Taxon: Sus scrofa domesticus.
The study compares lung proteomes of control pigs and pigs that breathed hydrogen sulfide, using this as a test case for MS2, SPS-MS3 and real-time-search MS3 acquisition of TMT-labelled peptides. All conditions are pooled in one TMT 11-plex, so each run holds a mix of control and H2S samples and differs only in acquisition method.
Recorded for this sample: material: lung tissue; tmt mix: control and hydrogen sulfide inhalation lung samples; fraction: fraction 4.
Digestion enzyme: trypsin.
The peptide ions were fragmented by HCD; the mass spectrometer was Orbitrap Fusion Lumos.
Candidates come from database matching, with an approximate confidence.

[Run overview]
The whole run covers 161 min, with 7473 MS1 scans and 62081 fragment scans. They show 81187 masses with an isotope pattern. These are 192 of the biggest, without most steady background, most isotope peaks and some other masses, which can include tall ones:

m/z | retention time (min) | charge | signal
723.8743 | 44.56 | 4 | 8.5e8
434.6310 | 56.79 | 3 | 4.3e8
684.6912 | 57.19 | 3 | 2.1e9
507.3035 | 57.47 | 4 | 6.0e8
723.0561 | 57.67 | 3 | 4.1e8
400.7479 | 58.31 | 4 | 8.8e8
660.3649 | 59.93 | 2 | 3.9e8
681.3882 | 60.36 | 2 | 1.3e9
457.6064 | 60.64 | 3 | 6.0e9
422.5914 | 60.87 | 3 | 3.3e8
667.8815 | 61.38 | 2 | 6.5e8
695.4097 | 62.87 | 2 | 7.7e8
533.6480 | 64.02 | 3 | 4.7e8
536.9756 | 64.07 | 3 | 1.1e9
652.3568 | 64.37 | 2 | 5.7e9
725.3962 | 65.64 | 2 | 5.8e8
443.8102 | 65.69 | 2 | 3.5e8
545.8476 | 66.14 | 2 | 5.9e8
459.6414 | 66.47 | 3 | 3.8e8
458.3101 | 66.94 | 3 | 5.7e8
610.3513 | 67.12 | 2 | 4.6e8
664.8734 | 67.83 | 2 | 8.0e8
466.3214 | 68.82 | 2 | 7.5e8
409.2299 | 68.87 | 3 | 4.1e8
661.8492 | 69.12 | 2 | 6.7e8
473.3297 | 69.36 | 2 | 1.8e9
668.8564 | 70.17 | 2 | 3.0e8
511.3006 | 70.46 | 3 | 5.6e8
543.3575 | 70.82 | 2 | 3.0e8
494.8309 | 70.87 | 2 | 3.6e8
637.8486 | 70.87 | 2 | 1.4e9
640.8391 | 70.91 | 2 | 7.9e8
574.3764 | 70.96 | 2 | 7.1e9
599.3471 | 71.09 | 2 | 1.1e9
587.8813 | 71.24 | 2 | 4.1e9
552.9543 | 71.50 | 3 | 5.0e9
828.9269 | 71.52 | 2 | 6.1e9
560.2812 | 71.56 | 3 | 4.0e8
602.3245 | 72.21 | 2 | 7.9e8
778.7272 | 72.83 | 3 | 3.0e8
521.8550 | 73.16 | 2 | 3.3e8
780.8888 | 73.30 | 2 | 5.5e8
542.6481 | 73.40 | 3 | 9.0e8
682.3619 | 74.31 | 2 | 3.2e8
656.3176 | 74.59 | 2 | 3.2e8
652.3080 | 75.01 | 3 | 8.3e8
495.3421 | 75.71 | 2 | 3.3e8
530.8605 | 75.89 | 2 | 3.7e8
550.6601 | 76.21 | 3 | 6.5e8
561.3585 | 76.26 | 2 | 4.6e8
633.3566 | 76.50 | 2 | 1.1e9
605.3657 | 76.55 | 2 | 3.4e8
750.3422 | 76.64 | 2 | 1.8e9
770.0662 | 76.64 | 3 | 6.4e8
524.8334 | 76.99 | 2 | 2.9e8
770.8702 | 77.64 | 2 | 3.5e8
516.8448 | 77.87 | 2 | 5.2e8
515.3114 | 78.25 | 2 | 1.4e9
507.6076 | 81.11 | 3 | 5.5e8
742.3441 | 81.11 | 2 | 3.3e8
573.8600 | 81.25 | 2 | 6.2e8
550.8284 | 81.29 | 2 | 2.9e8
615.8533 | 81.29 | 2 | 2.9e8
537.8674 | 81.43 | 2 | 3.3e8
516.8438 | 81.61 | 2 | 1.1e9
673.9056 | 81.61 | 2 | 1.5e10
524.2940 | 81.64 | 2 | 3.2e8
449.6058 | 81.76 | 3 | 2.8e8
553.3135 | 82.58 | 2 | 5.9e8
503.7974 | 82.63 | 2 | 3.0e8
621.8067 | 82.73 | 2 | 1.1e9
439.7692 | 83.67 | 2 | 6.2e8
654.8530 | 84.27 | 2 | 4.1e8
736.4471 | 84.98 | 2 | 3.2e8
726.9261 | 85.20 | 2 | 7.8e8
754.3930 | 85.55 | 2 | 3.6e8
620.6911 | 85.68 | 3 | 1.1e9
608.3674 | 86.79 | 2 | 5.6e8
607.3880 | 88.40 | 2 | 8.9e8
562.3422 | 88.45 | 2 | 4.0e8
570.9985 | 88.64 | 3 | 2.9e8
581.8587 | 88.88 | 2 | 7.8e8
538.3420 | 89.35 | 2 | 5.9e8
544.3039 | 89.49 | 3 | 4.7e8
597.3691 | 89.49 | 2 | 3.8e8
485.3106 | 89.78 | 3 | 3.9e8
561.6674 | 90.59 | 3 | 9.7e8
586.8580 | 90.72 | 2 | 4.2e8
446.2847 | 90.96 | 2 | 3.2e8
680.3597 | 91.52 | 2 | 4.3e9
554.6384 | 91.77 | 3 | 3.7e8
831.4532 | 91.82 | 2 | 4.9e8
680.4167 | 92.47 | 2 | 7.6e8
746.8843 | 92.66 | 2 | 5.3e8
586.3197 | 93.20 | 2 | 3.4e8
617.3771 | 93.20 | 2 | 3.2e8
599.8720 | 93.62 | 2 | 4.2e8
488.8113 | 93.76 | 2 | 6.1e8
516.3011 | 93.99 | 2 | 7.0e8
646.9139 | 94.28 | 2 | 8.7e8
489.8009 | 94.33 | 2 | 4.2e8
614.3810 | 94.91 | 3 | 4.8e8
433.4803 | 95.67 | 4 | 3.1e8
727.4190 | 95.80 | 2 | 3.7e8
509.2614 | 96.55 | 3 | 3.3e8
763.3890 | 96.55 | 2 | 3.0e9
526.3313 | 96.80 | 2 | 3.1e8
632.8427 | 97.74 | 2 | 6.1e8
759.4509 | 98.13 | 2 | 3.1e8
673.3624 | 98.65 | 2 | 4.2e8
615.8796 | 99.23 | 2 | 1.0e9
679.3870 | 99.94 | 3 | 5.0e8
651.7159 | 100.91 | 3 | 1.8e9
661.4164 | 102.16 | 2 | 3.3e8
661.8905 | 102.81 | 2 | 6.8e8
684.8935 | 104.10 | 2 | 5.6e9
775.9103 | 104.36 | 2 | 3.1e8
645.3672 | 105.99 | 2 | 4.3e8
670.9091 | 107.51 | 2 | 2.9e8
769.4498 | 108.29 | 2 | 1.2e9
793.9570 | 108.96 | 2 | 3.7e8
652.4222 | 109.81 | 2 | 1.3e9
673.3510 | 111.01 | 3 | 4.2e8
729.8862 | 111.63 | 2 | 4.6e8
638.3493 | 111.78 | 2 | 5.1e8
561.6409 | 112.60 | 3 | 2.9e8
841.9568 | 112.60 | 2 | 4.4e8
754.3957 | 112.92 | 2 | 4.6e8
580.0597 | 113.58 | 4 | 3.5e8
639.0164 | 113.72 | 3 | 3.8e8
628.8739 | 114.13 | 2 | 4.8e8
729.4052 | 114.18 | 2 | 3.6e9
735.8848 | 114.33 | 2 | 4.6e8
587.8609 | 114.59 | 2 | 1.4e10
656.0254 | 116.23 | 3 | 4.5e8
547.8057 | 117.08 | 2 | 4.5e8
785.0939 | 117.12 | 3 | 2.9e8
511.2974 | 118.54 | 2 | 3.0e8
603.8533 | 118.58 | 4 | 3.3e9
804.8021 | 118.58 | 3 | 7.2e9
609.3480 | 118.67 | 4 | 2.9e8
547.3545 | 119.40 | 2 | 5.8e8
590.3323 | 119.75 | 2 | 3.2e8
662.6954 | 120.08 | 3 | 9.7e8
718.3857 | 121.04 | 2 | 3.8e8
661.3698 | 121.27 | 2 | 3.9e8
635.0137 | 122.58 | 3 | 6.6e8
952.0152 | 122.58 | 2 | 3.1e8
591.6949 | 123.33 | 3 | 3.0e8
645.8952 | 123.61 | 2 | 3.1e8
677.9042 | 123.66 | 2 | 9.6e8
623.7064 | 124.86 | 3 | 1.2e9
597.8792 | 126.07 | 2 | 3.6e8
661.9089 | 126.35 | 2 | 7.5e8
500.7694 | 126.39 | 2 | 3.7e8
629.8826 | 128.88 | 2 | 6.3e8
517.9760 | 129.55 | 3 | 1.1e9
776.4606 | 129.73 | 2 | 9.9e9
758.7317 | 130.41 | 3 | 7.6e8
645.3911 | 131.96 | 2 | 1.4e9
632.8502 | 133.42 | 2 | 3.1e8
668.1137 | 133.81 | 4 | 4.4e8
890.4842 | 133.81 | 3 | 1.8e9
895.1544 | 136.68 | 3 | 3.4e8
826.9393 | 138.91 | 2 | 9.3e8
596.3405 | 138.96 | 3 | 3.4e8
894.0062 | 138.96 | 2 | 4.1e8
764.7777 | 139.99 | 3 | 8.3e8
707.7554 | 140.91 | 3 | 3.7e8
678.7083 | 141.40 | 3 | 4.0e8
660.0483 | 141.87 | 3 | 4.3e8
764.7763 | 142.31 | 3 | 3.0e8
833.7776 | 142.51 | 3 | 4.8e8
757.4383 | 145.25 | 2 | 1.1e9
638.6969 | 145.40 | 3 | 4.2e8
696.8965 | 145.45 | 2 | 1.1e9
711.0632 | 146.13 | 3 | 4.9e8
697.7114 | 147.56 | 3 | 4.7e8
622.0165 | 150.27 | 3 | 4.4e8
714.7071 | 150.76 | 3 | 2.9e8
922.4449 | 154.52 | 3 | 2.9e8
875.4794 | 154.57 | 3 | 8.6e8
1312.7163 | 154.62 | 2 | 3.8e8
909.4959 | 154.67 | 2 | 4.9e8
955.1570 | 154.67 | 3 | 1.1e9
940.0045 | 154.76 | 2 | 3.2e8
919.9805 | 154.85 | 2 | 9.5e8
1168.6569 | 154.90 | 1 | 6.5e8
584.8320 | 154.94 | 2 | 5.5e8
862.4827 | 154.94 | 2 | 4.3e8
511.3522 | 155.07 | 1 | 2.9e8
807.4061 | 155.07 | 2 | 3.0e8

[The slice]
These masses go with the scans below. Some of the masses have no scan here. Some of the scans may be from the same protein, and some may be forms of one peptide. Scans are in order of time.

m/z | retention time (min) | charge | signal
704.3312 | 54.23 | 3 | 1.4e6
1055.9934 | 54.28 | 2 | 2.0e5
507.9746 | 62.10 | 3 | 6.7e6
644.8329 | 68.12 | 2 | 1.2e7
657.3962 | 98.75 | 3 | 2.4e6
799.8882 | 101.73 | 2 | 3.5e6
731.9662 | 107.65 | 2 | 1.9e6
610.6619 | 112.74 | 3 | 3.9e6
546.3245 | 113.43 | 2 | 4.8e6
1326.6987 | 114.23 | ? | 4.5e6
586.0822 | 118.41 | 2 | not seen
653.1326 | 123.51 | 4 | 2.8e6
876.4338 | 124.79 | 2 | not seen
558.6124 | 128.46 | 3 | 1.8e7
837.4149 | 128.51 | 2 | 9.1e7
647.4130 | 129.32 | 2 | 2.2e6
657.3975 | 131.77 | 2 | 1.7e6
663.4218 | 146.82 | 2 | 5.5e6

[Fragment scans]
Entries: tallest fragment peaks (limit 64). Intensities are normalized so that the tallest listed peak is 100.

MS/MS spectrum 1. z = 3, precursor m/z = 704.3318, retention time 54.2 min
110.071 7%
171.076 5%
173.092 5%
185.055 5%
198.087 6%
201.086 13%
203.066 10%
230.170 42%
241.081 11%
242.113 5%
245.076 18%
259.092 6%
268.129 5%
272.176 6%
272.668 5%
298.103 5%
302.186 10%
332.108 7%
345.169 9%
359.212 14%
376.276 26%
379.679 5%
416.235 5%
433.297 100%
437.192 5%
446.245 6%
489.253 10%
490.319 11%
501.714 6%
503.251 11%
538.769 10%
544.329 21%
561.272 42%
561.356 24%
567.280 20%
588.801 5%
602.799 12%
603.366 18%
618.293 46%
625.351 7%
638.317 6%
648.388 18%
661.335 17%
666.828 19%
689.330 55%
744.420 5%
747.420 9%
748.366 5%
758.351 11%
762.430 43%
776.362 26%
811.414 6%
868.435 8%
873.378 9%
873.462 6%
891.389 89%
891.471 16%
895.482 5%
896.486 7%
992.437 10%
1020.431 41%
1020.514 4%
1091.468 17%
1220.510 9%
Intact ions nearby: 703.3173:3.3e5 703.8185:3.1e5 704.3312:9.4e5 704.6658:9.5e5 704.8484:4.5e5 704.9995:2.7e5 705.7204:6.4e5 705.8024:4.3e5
Sequence: [TMT6plex]-ESDGASDEAEEGGSQGK[TMT6plex] (prob. 0.99)
Peak annotations:
internal EA-CO	173.092
internal SD-H2O	185.055
internal EA	201.086
internal SD	203.066
whole tag	230.170
internal EE-H2O	241.081
internal DE	245.076
internal EE	259.092
y3-NH3^2+	272.668
internal SDE	332.108
b1	359.212
y1	376.276
y2	433.297
b2	446.245
y3-NH3	544.329
b3	561.272
y3	561.356
b4	618.293
y4	648.388
a5	661.335
b5	689.330
y6-H2O	744.420
a6	748.366
b6-H2O	758.351
y6	762.430
b6	776.362
b7-H2O	873.378
y7-H2O	873.462
b7	891.389
y7	891.471
a8	992.437
b8	1020.431
y8	1020.514
b9	1091.468
b10	1220.510

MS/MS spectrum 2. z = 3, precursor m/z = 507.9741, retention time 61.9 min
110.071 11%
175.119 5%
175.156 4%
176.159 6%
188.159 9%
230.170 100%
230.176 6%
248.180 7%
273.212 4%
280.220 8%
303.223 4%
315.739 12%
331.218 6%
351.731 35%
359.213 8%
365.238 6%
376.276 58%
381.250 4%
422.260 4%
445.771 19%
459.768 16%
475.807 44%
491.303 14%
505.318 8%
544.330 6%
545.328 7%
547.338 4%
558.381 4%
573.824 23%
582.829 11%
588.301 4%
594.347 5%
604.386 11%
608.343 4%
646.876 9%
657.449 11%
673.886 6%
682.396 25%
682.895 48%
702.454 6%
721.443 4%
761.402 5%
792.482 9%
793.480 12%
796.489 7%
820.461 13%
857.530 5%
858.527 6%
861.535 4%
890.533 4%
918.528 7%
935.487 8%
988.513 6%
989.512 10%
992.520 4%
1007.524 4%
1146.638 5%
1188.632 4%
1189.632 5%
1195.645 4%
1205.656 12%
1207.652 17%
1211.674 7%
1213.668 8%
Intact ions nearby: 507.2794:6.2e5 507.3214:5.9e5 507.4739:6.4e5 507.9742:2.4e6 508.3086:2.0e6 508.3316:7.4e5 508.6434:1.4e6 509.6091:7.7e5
Sequence: [TMT6plex]-K[TMT6plex]DSELDK[TMT6plex] (prob. 0.85) or [TMT6plex]-K[TMT6plex]DTDLDK[TMT6plex] (prob. 0.10)
Peak annotations, assuming the first:
whole tag	230.170
b2^2+	351.731
y1	376.276
b4^2+	459.768
y2	491.303
b6^2+	573.824
y3	604.386
b2	702.454
y5	820.461
a4	890.533
b4	918.528
y6	935.487
b6	1146.638

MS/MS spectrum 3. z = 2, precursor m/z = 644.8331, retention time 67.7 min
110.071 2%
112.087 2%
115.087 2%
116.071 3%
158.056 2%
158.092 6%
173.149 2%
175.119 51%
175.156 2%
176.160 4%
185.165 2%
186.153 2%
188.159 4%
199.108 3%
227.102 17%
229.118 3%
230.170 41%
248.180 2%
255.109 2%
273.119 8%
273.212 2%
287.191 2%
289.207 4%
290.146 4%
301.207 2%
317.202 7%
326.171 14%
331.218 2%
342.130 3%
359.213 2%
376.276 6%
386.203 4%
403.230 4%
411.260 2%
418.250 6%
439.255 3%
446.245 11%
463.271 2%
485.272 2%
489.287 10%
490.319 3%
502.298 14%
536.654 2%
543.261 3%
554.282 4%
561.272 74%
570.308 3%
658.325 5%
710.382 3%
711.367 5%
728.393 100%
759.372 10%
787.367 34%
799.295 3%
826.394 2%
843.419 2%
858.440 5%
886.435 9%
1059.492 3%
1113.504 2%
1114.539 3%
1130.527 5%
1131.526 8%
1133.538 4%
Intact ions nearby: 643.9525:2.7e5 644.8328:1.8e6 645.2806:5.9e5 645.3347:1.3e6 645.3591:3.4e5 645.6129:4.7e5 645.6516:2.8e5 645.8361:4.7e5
Sequence: [TMT6plex]-SEDPEVLDR (prob. 0.99)
Peak annotations:
imm. R-NH3	112.087
y1-NH3	158.092
y1	175.119
internal PE-CO	199.108
internal PE	227.102
internal EV	229.118
whole tag	230.170
y2-NH3	273.119
a1	289.207
y2	290.146
b1	317.202
internal PEV	326.171
internal EDP	342.130
y3-NH3	386.203
y3	403.230
a2	418.250
internal PEVL	439.255
b2	446.245
y4-NH3	485.272
y4	502.298
b3-H2O	543.261
internal PEVLD	554.282
b3	561.272
b4	658.325
y6-H2O	710.382
y6-NH3	711.367
y6	728.393
a5	759.372
b5	787.367
y7-NH3	826.394
y7	843.419
a6	858.440
b6	886.435
b8	1114.539

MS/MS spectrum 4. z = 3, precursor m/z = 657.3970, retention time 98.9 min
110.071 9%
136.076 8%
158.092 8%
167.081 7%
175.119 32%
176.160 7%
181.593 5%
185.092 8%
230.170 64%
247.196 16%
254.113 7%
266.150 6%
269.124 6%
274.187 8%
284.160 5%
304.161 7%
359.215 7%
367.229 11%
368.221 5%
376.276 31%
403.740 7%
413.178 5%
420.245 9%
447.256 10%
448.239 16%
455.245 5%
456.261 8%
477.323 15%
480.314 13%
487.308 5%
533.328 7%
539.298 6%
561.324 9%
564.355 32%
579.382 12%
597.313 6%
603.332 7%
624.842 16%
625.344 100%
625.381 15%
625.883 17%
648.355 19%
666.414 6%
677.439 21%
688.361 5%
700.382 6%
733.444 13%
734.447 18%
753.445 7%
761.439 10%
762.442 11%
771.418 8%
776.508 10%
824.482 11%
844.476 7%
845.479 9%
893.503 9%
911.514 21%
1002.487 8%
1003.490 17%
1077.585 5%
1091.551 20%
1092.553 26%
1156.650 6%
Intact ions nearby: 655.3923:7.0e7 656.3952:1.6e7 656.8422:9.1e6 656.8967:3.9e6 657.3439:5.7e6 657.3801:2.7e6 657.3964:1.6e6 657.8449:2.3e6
Sequence: [TMT6plex]-HLVSSASPSVVLSTK[TMT6plex] (prob. 0.99)
Peak annotations:
imm. H	110.071
whole tag	230.170
internal PSV-H2O	266.150
internal PSV	284.160
b1	367.229
b5-H2O^2+	368.221
y1	376.276
b6-H2O^2+	403.740
b7-H2O^2+	447.256
b7^2+	456.261
y2	477.323
b2	480.314
b9-H2O^2+	539.298
y3	564.355
b3	579.382
b4	666.414
y4	677.439
b5	753.445
y5	776.508
b6	824.482
b7-H2O	893.503
b7	911.514
b9-H2O	1077.585

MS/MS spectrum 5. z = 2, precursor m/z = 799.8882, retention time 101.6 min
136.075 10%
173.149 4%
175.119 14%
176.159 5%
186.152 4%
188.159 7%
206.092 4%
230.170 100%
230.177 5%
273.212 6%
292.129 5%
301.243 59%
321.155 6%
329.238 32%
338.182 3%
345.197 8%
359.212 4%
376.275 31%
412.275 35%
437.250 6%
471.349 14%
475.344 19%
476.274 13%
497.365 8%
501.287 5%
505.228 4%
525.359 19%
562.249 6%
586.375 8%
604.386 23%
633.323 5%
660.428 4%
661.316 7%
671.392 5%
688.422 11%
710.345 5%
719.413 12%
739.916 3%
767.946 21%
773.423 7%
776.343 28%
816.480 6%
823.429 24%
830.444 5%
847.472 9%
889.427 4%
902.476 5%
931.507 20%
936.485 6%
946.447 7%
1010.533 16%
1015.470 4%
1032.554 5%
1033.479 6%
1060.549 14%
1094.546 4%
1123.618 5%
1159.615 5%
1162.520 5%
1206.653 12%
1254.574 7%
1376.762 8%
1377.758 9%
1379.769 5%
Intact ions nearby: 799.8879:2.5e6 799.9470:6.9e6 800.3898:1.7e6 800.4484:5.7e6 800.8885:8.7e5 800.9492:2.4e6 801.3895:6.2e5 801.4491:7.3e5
Sequence: [TMT6plex]-DC[Carbamidomethyl]GVDLGSEVYR (prob. 0.99)
Peak annotations:
imm. Y	136.075
y1	175.119
whole tag	230.170
y2-NH3	321.155
y2	338.182
b1	345.197
y3	437.250
b2	505.228
b3	562.249
a4	633.323
b4	661.316
y6	710.345
b5	776.343
y7	823.429
b6	889.427
b7	946.447
b8-H2O	1015.470
b8	1033.479
y10	1094.546
b9	1162.520
y11	1254.574
Probably co-isolated: [TMT6plex]-VM[Oxidation]IYQDEVK[TMT6plex], charge 2, m/z 799.95; its peaks: y1 376.275, y2 475.344, b2 476.274, y3 604.386, y4 719.413, y5 847.472, y6 1010.533, y7 1123.618

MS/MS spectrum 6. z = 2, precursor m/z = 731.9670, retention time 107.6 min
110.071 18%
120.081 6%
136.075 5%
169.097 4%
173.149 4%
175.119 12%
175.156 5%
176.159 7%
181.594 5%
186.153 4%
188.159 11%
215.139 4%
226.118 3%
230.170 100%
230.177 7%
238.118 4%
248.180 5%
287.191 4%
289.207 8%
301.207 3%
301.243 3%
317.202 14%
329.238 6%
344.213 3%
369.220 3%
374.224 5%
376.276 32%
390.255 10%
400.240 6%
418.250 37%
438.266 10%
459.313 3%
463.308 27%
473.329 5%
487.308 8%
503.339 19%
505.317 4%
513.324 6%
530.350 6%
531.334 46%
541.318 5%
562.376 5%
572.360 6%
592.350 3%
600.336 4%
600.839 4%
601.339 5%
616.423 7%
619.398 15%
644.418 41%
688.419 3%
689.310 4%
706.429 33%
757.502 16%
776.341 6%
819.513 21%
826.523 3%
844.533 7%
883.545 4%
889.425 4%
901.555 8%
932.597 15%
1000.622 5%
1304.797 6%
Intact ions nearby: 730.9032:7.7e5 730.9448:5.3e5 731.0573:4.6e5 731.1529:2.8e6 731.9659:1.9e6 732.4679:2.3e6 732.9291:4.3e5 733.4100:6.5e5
Sequence: [TMT6plex]-STIIISGVSK[TMT6plex] (prob. 0.50) or [TMT6plex]-STLIISGVSK[TMT6plex] (prob. 0.50)
Peak annotations, assuming the first:
internal TI	215.139
whole tag	230.170
a1	289.207
b1	317.202
y1	376.276
a2	390.255
b2-H2O	400.240
b2	418.250
y2	463.308
a3	503.339
b3-H2O	513.324
b3	531.334
y3	562.376
a4	616.423
y4	619.398
b4	644.418
y5-H2O	688.419
y5	706.429
b5	757.502
y6	819.513
b6-H2O	826.523
b6	844.533
b7-H2O	883.545
b7	901.555
y7	932.597
b8	1000.622

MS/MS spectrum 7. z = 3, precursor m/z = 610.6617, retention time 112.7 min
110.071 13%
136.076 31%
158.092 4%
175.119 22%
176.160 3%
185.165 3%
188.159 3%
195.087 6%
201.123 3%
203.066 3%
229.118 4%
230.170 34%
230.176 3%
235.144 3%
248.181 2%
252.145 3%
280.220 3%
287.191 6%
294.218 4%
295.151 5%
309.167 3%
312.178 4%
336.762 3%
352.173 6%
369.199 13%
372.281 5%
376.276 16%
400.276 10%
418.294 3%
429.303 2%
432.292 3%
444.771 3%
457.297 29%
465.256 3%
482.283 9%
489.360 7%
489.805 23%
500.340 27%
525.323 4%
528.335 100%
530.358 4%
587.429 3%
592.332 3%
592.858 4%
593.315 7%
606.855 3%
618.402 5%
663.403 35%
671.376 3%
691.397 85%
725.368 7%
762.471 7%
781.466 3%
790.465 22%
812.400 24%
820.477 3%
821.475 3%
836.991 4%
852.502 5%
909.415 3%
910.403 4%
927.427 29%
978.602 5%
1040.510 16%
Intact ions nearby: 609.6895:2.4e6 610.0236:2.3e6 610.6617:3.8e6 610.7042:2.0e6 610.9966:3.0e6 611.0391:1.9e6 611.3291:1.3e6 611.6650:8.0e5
Sequence: [TMT6plex]-GLGAYVIDSDQLGHR (prob. 0.99)
Peak annotations:
imm. H	110.071
imm. Y	136.076
y1-NH3	158.092
y1	175.119
internal GH	195.087
internal ID-CO	201.123
internal DS	203.066
internal ID	229.118
whole tag	230.170
b1	287.191
y2-NH3	295.151
y2	312.178
y3-NH3	352.173
y3	369.199
a2	372.281
b2	400.276
a3	429.303
b3	457.297
y4-NH3	465.256
y4	482.283
a4	500.340
b4	528.335
y5-NH3	593.315
a5	663.403
b5	691.397
y6	725.368
a6	762.471
b6	790.465
y7	812.400
y8-H2O	909.415
y8-NH3	910.403
y8	927.427
y9	1040.510

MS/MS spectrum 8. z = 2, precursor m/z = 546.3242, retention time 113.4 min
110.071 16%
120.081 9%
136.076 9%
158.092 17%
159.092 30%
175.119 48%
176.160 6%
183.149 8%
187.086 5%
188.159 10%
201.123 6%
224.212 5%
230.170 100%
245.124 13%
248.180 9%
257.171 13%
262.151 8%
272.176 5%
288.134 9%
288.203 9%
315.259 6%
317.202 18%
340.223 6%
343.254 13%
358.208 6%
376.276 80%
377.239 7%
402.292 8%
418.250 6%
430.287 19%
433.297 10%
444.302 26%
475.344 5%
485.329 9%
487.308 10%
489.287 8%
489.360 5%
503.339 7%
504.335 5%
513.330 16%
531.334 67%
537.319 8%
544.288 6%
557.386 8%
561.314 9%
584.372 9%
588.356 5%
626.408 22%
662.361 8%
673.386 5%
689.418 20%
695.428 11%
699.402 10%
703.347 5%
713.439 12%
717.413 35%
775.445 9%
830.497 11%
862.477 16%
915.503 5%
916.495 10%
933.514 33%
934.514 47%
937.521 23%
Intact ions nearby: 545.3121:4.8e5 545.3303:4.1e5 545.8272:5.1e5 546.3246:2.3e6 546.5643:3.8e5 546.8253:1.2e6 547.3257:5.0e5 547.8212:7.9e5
Sequence: [TMT6plex]-SLTWLSR (prob. 0.99)
Peak annotations:
y1-NH3	158.092
imm. W	159.092
y1	175.119
whole tag	230.170
y2-NH3	245.124
y2	262.151
b1	317.202
y3-NH3	358.208
a2	402.292
b2	430.287
a3	503.339
b3	531.334
parent-H2O^2+	537.319
y4-NH3	544.288
y4	561.314
y5	662.361
a4	689.418
b4-H2O	699.402
b4	717.413
y6	775.445
b5	830.497

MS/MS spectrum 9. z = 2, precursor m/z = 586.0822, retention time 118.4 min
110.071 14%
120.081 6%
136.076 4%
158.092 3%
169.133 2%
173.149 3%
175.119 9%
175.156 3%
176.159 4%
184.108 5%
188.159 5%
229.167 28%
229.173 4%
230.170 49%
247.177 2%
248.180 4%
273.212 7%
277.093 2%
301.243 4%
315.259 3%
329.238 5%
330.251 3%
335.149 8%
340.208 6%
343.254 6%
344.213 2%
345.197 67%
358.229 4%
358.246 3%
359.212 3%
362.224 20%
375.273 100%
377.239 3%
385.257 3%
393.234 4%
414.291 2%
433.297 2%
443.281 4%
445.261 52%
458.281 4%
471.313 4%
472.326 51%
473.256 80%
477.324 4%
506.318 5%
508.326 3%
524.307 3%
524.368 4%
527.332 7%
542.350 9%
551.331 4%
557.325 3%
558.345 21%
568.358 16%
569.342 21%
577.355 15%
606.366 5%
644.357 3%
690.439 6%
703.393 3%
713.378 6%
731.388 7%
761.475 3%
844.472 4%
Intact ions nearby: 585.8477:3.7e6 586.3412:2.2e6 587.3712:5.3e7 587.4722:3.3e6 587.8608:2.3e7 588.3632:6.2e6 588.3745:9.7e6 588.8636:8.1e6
Sequence: no peptide assigned

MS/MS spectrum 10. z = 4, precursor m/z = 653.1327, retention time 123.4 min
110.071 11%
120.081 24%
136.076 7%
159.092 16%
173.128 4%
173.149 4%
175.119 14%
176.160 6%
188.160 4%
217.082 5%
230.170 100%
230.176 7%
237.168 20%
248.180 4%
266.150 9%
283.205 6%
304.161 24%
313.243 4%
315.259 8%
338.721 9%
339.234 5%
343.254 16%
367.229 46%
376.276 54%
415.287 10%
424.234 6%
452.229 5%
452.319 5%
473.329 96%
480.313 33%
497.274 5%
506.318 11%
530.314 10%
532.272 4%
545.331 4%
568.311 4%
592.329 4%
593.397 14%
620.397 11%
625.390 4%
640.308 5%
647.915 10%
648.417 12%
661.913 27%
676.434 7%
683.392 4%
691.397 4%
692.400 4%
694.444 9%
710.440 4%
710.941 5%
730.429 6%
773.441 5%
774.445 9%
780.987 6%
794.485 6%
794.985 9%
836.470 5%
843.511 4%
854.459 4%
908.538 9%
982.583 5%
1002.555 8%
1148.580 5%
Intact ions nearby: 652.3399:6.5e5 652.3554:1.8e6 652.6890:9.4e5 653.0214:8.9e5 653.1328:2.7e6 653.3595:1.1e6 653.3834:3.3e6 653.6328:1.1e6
Sequence: [TMT6plex]-HIITVDGK[TMT6plex]PPAWSEFPK[TMT6plex] (prob. 0.99)
Peak annotations:
imm. H	110.071
imm. F	120.081
imm. W	159.092
internal SE	217.082
whole tag	230.170
y2^2+	237.168
internal PPA	266.150
b4-H2O^2+	338.721
a1	339.234
b1	367.229
y1	376.276
internal GK[TMT6plex]	415.287
internal PPAW	452.229
a2	452.319
y2	473.329
b2	480.313
b10^3+	506.318
internal DGK[TMT6plex]	530.314
b3	593.397
y3	620.397
b8^2+	661.913
b4-H2O	676.434
b4	694.444
b9^2+	710.440
b9^2+ 13C	710.941
b11^2+	794.485
b11^2+ 13C	794.985
y5	836.470
b6	908.538

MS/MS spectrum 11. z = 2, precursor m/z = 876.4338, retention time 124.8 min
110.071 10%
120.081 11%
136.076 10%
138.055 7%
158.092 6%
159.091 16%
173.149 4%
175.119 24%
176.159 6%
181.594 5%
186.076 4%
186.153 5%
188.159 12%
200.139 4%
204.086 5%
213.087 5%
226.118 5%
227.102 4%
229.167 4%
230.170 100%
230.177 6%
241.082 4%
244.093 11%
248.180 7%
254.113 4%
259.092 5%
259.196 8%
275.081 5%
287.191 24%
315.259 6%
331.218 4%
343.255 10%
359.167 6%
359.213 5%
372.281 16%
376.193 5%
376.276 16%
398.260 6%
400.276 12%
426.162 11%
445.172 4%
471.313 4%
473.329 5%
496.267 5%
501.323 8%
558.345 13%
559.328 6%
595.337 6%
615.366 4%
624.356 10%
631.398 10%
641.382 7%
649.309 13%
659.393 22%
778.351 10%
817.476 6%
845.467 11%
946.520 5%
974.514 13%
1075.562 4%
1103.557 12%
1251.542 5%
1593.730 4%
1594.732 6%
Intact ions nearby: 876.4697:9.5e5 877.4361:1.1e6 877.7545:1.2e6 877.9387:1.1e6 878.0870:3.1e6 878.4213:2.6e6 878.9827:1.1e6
Sequence: [TMT6plex]-GLTGTWEELC[Carbamidomethyl]NSR (prob. 0.99)
Peak annotations:
y1-NH3	158.092
imm. W	159.091
y1	175.119
whole tag	230.170
a1	259.196
b1	287.191
y3-NH3	359.167
a2	372.281
y3	376.193
b2	400.276
internal WEE	445.172
a3	473.329
b3	501.323
b4	558.345
a5	631.398
b5-H2O	641.382
y5	649.309
b5	659.393
y6	778.351
a6	817.476
b6	845.467
a7	946.520
b7	974.514
a8	1075.562
b8	1103.557
y10	1251.542

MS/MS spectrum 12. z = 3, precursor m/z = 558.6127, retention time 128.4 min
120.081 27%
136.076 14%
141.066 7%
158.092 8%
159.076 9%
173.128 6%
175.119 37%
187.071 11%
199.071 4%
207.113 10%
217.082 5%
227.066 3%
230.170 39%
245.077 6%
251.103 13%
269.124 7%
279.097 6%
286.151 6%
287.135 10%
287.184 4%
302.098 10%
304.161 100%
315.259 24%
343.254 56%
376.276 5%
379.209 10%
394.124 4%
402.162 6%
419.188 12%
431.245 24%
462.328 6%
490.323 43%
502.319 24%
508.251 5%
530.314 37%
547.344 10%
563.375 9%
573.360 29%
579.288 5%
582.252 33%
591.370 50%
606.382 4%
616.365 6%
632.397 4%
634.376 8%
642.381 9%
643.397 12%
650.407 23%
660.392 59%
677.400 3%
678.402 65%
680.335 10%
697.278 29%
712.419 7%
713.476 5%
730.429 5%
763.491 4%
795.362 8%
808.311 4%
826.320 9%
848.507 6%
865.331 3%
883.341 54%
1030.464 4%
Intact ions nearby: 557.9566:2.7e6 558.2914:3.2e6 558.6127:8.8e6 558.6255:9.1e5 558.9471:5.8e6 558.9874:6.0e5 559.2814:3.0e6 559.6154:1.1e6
Sequence: [TMT6plex]-IFTSIGEDYDER (prob. 0.99)
Peak annotations:
imm. F	120.081
imm. Y	136.076
y1-NH3	158.092
internal GE-CO	159.076
y1	175.119
internal GE	187.071
internal ED-CO	217.082
internal ED-H2O	227.066
whole tag	230.170
internal ED	245.077
internal DY-CO	251.103
internal DY	279.097
y2-H2O	286.151
y2-NH3	287.135
internal GED	302.098
y2	304.161
a1	315.259
b1	343.254
internal DYD	394.124
y3-NH3	402.162
y3	419.188
a2	462.328
b2	490.323
a3	563.375
b3-H2O	573.360
y4	582.252
b3	591.370
a4	650.407
b4-H2O	660.392
b4	678.402
y5	697.278
y6-H2O	808.311
y6	826.320
b6	848.507
y7-H2O	865.331
y7	883.341
Probably co-isolated: [TMT6plex]-GSGVLSFDTAEGFR, charge 3, m/z 557.96; its peaks: y3 379.209, b3 431.245, y4 508.251, b4 530.314, y5 579.288, b5 643.397, y6 680.335, b6 730.429, y7 795.362

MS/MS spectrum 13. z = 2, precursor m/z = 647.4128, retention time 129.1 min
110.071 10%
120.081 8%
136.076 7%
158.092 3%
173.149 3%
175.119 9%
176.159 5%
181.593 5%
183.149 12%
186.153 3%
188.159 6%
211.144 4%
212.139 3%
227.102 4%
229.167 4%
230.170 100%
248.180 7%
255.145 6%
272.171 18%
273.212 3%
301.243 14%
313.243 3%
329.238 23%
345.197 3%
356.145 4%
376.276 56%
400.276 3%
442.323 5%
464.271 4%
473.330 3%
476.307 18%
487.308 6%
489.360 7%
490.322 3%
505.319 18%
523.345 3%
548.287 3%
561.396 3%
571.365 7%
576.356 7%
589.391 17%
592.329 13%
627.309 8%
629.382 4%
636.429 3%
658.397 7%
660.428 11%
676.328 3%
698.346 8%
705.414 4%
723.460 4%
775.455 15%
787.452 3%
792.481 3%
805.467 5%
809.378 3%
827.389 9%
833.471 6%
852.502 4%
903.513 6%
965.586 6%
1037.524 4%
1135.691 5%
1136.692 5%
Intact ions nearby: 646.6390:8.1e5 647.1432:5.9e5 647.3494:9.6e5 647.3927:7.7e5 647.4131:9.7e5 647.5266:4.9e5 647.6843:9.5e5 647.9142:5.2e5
Sequence: [TMT6plex]-VIESFIK[TMT6plex] (prob. 0.99)
Peak annotations:
imm. F	120.081
whole tag	230.170
a1	301.243
b1	329.238
y1	376.276
b2	442.323
y2	489.360
b3	571.365
y3	636.429
b4	658.397
y4	723.460
b5-H2O	787.452
b5	805.467
y5	852.502
y6	965.586
Probably co-isolated: [TMT6plex]-VFLADQPIEAPEEPR, charge 3, m/z 647.35; its peaks: y1 175.119, y2 272.171, b2 476.307, b3 589.391, y5 627.309, b4 660.428, y6 698.346, b5 775.455, y7 827.389, b6 903.513, y9 1037.524

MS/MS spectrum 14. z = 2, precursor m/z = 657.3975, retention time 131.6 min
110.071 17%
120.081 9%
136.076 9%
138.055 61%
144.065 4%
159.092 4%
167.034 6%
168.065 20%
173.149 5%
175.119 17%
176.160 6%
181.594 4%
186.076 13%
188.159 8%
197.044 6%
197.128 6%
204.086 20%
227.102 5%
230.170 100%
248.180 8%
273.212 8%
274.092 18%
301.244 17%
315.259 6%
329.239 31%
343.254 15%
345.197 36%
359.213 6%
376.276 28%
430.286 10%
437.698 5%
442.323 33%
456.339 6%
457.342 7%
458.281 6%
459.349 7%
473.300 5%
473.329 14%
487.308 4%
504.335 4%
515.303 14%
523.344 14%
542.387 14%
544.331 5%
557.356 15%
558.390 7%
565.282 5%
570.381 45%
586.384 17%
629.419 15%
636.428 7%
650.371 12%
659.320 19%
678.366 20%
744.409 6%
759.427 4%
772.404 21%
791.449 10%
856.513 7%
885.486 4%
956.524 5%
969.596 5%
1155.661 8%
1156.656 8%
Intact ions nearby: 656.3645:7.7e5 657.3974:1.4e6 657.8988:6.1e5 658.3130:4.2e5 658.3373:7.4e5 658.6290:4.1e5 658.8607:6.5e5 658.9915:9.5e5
Sequence: [TMT6plex]-DIGYIFK[TMT6plex] (prob. 0.99)
Peak annotations:
imm. F	120.081
imm. Y	136.076
whole tag	230.170
b1	345.197
y1	376.276
a2	430.286
b2	458.281
a3	487.308
b3	515.303
y2	523.344
y3	636.428
a4	650.371
b4	678.366
b5	791.449
y5	856.513
y6	969.596

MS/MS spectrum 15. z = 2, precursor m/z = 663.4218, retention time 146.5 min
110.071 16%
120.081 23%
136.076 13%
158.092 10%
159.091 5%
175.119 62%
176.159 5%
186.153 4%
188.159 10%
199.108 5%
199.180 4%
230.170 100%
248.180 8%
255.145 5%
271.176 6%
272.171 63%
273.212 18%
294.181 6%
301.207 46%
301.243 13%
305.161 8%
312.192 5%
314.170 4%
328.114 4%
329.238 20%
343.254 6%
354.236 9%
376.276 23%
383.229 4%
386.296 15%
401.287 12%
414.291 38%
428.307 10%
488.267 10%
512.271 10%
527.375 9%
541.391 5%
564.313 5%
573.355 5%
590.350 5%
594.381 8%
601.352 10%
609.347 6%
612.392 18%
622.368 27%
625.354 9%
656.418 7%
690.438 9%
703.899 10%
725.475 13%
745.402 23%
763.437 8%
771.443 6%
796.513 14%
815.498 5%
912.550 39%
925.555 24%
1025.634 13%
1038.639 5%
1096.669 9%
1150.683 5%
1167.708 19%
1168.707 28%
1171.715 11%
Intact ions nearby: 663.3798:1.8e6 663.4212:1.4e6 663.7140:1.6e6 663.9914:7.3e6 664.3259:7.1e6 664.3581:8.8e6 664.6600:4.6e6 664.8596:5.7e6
Sequence: [TMT6plex]-ALPTLAEIIR (prob. 0.99)
Peak annotations:
y1-NH3	158.092
y1	175.119
whole tag	230.170
y2-NH3	271.176
a1	273.212
internal LPT-H2O	294.181
b1	301.207
internal LPT	312.192
internal LAE	314.170
internal PTLA	383.229
a2	386.296
y3	401.287
b2	414.291
internal PTLAE	512.271
b4-H2O	594.381
b4	612.392
internal PTLAEI	625.354
b5	725.475
b6	796.513
y7	815.498
y8	912.550
b7	925.555
y9	1025.634
b8	1038.639
Probably co-isolated: [TMT6plex]-VVLDDK[TMT6plex]DYFLFR, charge 3, m/z 663.38; its peaks: b2 428.307, b3 541.391, b4 656.418, y5 745.402, b5 771.443

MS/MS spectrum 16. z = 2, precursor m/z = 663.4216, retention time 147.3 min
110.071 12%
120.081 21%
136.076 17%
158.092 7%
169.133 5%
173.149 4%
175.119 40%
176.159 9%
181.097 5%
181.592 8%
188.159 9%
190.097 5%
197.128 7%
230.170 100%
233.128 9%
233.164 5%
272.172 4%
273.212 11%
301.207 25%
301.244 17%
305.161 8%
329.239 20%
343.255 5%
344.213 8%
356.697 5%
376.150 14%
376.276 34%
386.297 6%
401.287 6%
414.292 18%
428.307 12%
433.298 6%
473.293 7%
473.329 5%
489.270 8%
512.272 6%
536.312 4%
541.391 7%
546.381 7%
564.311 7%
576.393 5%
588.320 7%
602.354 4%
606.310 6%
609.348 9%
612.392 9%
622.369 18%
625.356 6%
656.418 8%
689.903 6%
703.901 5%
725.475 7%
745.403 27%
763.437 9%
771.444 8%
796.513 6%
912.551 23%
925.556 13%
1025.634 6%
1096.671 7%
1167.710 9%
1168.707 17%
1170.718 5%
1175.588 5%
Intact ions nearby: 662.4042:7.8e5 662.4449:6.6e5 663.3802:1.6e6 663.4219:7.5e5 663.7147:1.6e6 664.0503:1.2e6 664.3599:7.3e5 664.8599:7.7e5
Same precursor as scan 15. The peaks in common include that scan's b4, b5, b6, b7, y1, y3, y8 and y9.
Sequence: [TMT6plex]-ALPTLAEIIR (prob. 0.99)
Peak annotations:
y1-NH3	158.092
y1	175.119
whole tag	230.170
a1	273.212
b1	301.207
a2	386.297
y3	401.287
b2	414.292
internal PTLAE	512.272
b4	612.392
internal PTLAEI	625.356
b5	725.475
b6	796.513
y8	912.551
b7	925.556
y9	1025.634
Probably co-isolated: [TMT6plex]-VVLDDK[TMT6plex]DYFLFR, charge 3, m/z 663.38; its peaks: b2 428.307, b3 541.391, b4 656.418, y5 745.403, b5 771.444

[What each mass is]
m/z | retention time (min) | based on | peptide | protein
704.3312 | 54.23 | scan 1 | [TMT6plex]-ESDGASDEAEEGGSQGK[TMT6plex] | Protein phosphatase 1B (A0A8D0IPI4)
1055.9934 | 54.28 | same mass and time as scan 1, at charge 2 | [TMT6plex]-ESDGASDEAEEGGSQGK[TMT6plex] | Protein phosphatase 1B (A0A8D0IPI4)
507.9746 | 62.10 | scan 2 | [TMT6plex]-K[TMT6plex]DSELDK[TMT6plex] | Protein phosphatase 1B (A0A8D0IPI4)
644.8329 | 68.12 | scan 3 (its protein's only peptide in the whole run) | [TMT6plex]-SEDPEVLDR | Protein spinster homolog 1 (A0A8D1J230) (rests on one peptide)
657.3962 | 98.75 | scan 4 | [TMT6plex]-HLVSSASPSVVLSTK[TMT6plex] | C2CD2
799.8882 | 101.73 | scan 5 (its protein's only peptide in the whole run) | [TMT6plex]-DC[Carbamidomethyl]GVDLGSEVYR | PDLIM4 (rests on one peptide)
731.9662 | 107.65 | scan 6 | [TMT6plex]-STIIISGVSK[TMT6plex] (I or L uncertain) | C2CD2
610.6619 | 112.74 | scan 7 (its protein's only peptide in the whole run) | [TMT6plex]-GLGAYVIDSDQLGHR | COASY (rests on one peptide)
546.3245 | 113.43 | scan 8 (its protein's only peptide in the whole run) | [TMT6plex]-SLTWLSR | Nuclear body protein SP140-like protein (A0A8D1BXV7) (rests on one peptide)
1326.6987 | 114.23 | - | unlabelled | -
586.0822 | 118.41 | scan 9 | unlabelled | -
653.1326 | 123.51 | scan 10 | [TMT6plex]-HIITVDGK[TMT6plex]PPAWSEFPK[TMT6plex] | ACSL3
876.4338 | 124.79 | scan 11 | [TMT6plex]-GLTGTWEELC[Carbamidomethyl]NSR | ACSL3
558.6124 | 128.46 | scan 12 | [TMT6plex]-IFTSIGEDYDER | PHB
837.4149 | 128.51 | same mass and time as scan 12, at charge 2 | [TMT6plex]-IFTSIGEDYDER | PHB
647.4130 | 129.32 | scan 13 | [TMT6plex]-VIESFIK[TMT6plex] | RB1
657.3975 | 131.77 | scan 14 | [TMT6plex]-DIGYIFK[TMT6plex] | RB1
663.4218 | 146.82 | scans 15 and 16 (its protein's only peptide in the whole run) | [TMT6plex]-ALPTLAEIIR | Tumor necrosis factor alpha-induced protein 2 (A0A4X1TTY6) (rests on one peptide)

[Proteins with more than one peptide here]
- Scans 1 and 2: 2 peptides of Protein phosphatase 1B (A0A8D0IPI4). These scans cover residues 308-314 and 375-391 of its 479 residues.
- Scans 4 and 6: 2 peptides of C2 calcium dependent domain containing 2 (C2CD2, I3L9E6). These scans cover residues 218-232 and 510-519 of its 709 residues.
- Scans 10 and 11: 2 peptides of long-chain-fatty-acid--CoA ligase (ACSL3, A0A0B8RZS5). These scans cover residues 233-249 and 640-652 of its 720 residues.
- Scans 13 and 14: 2 peptides of Retinoblastoma-associated protein (RB1, J7FNA4). These scans cover residues 431-437 and 541-547 of its 939 residues.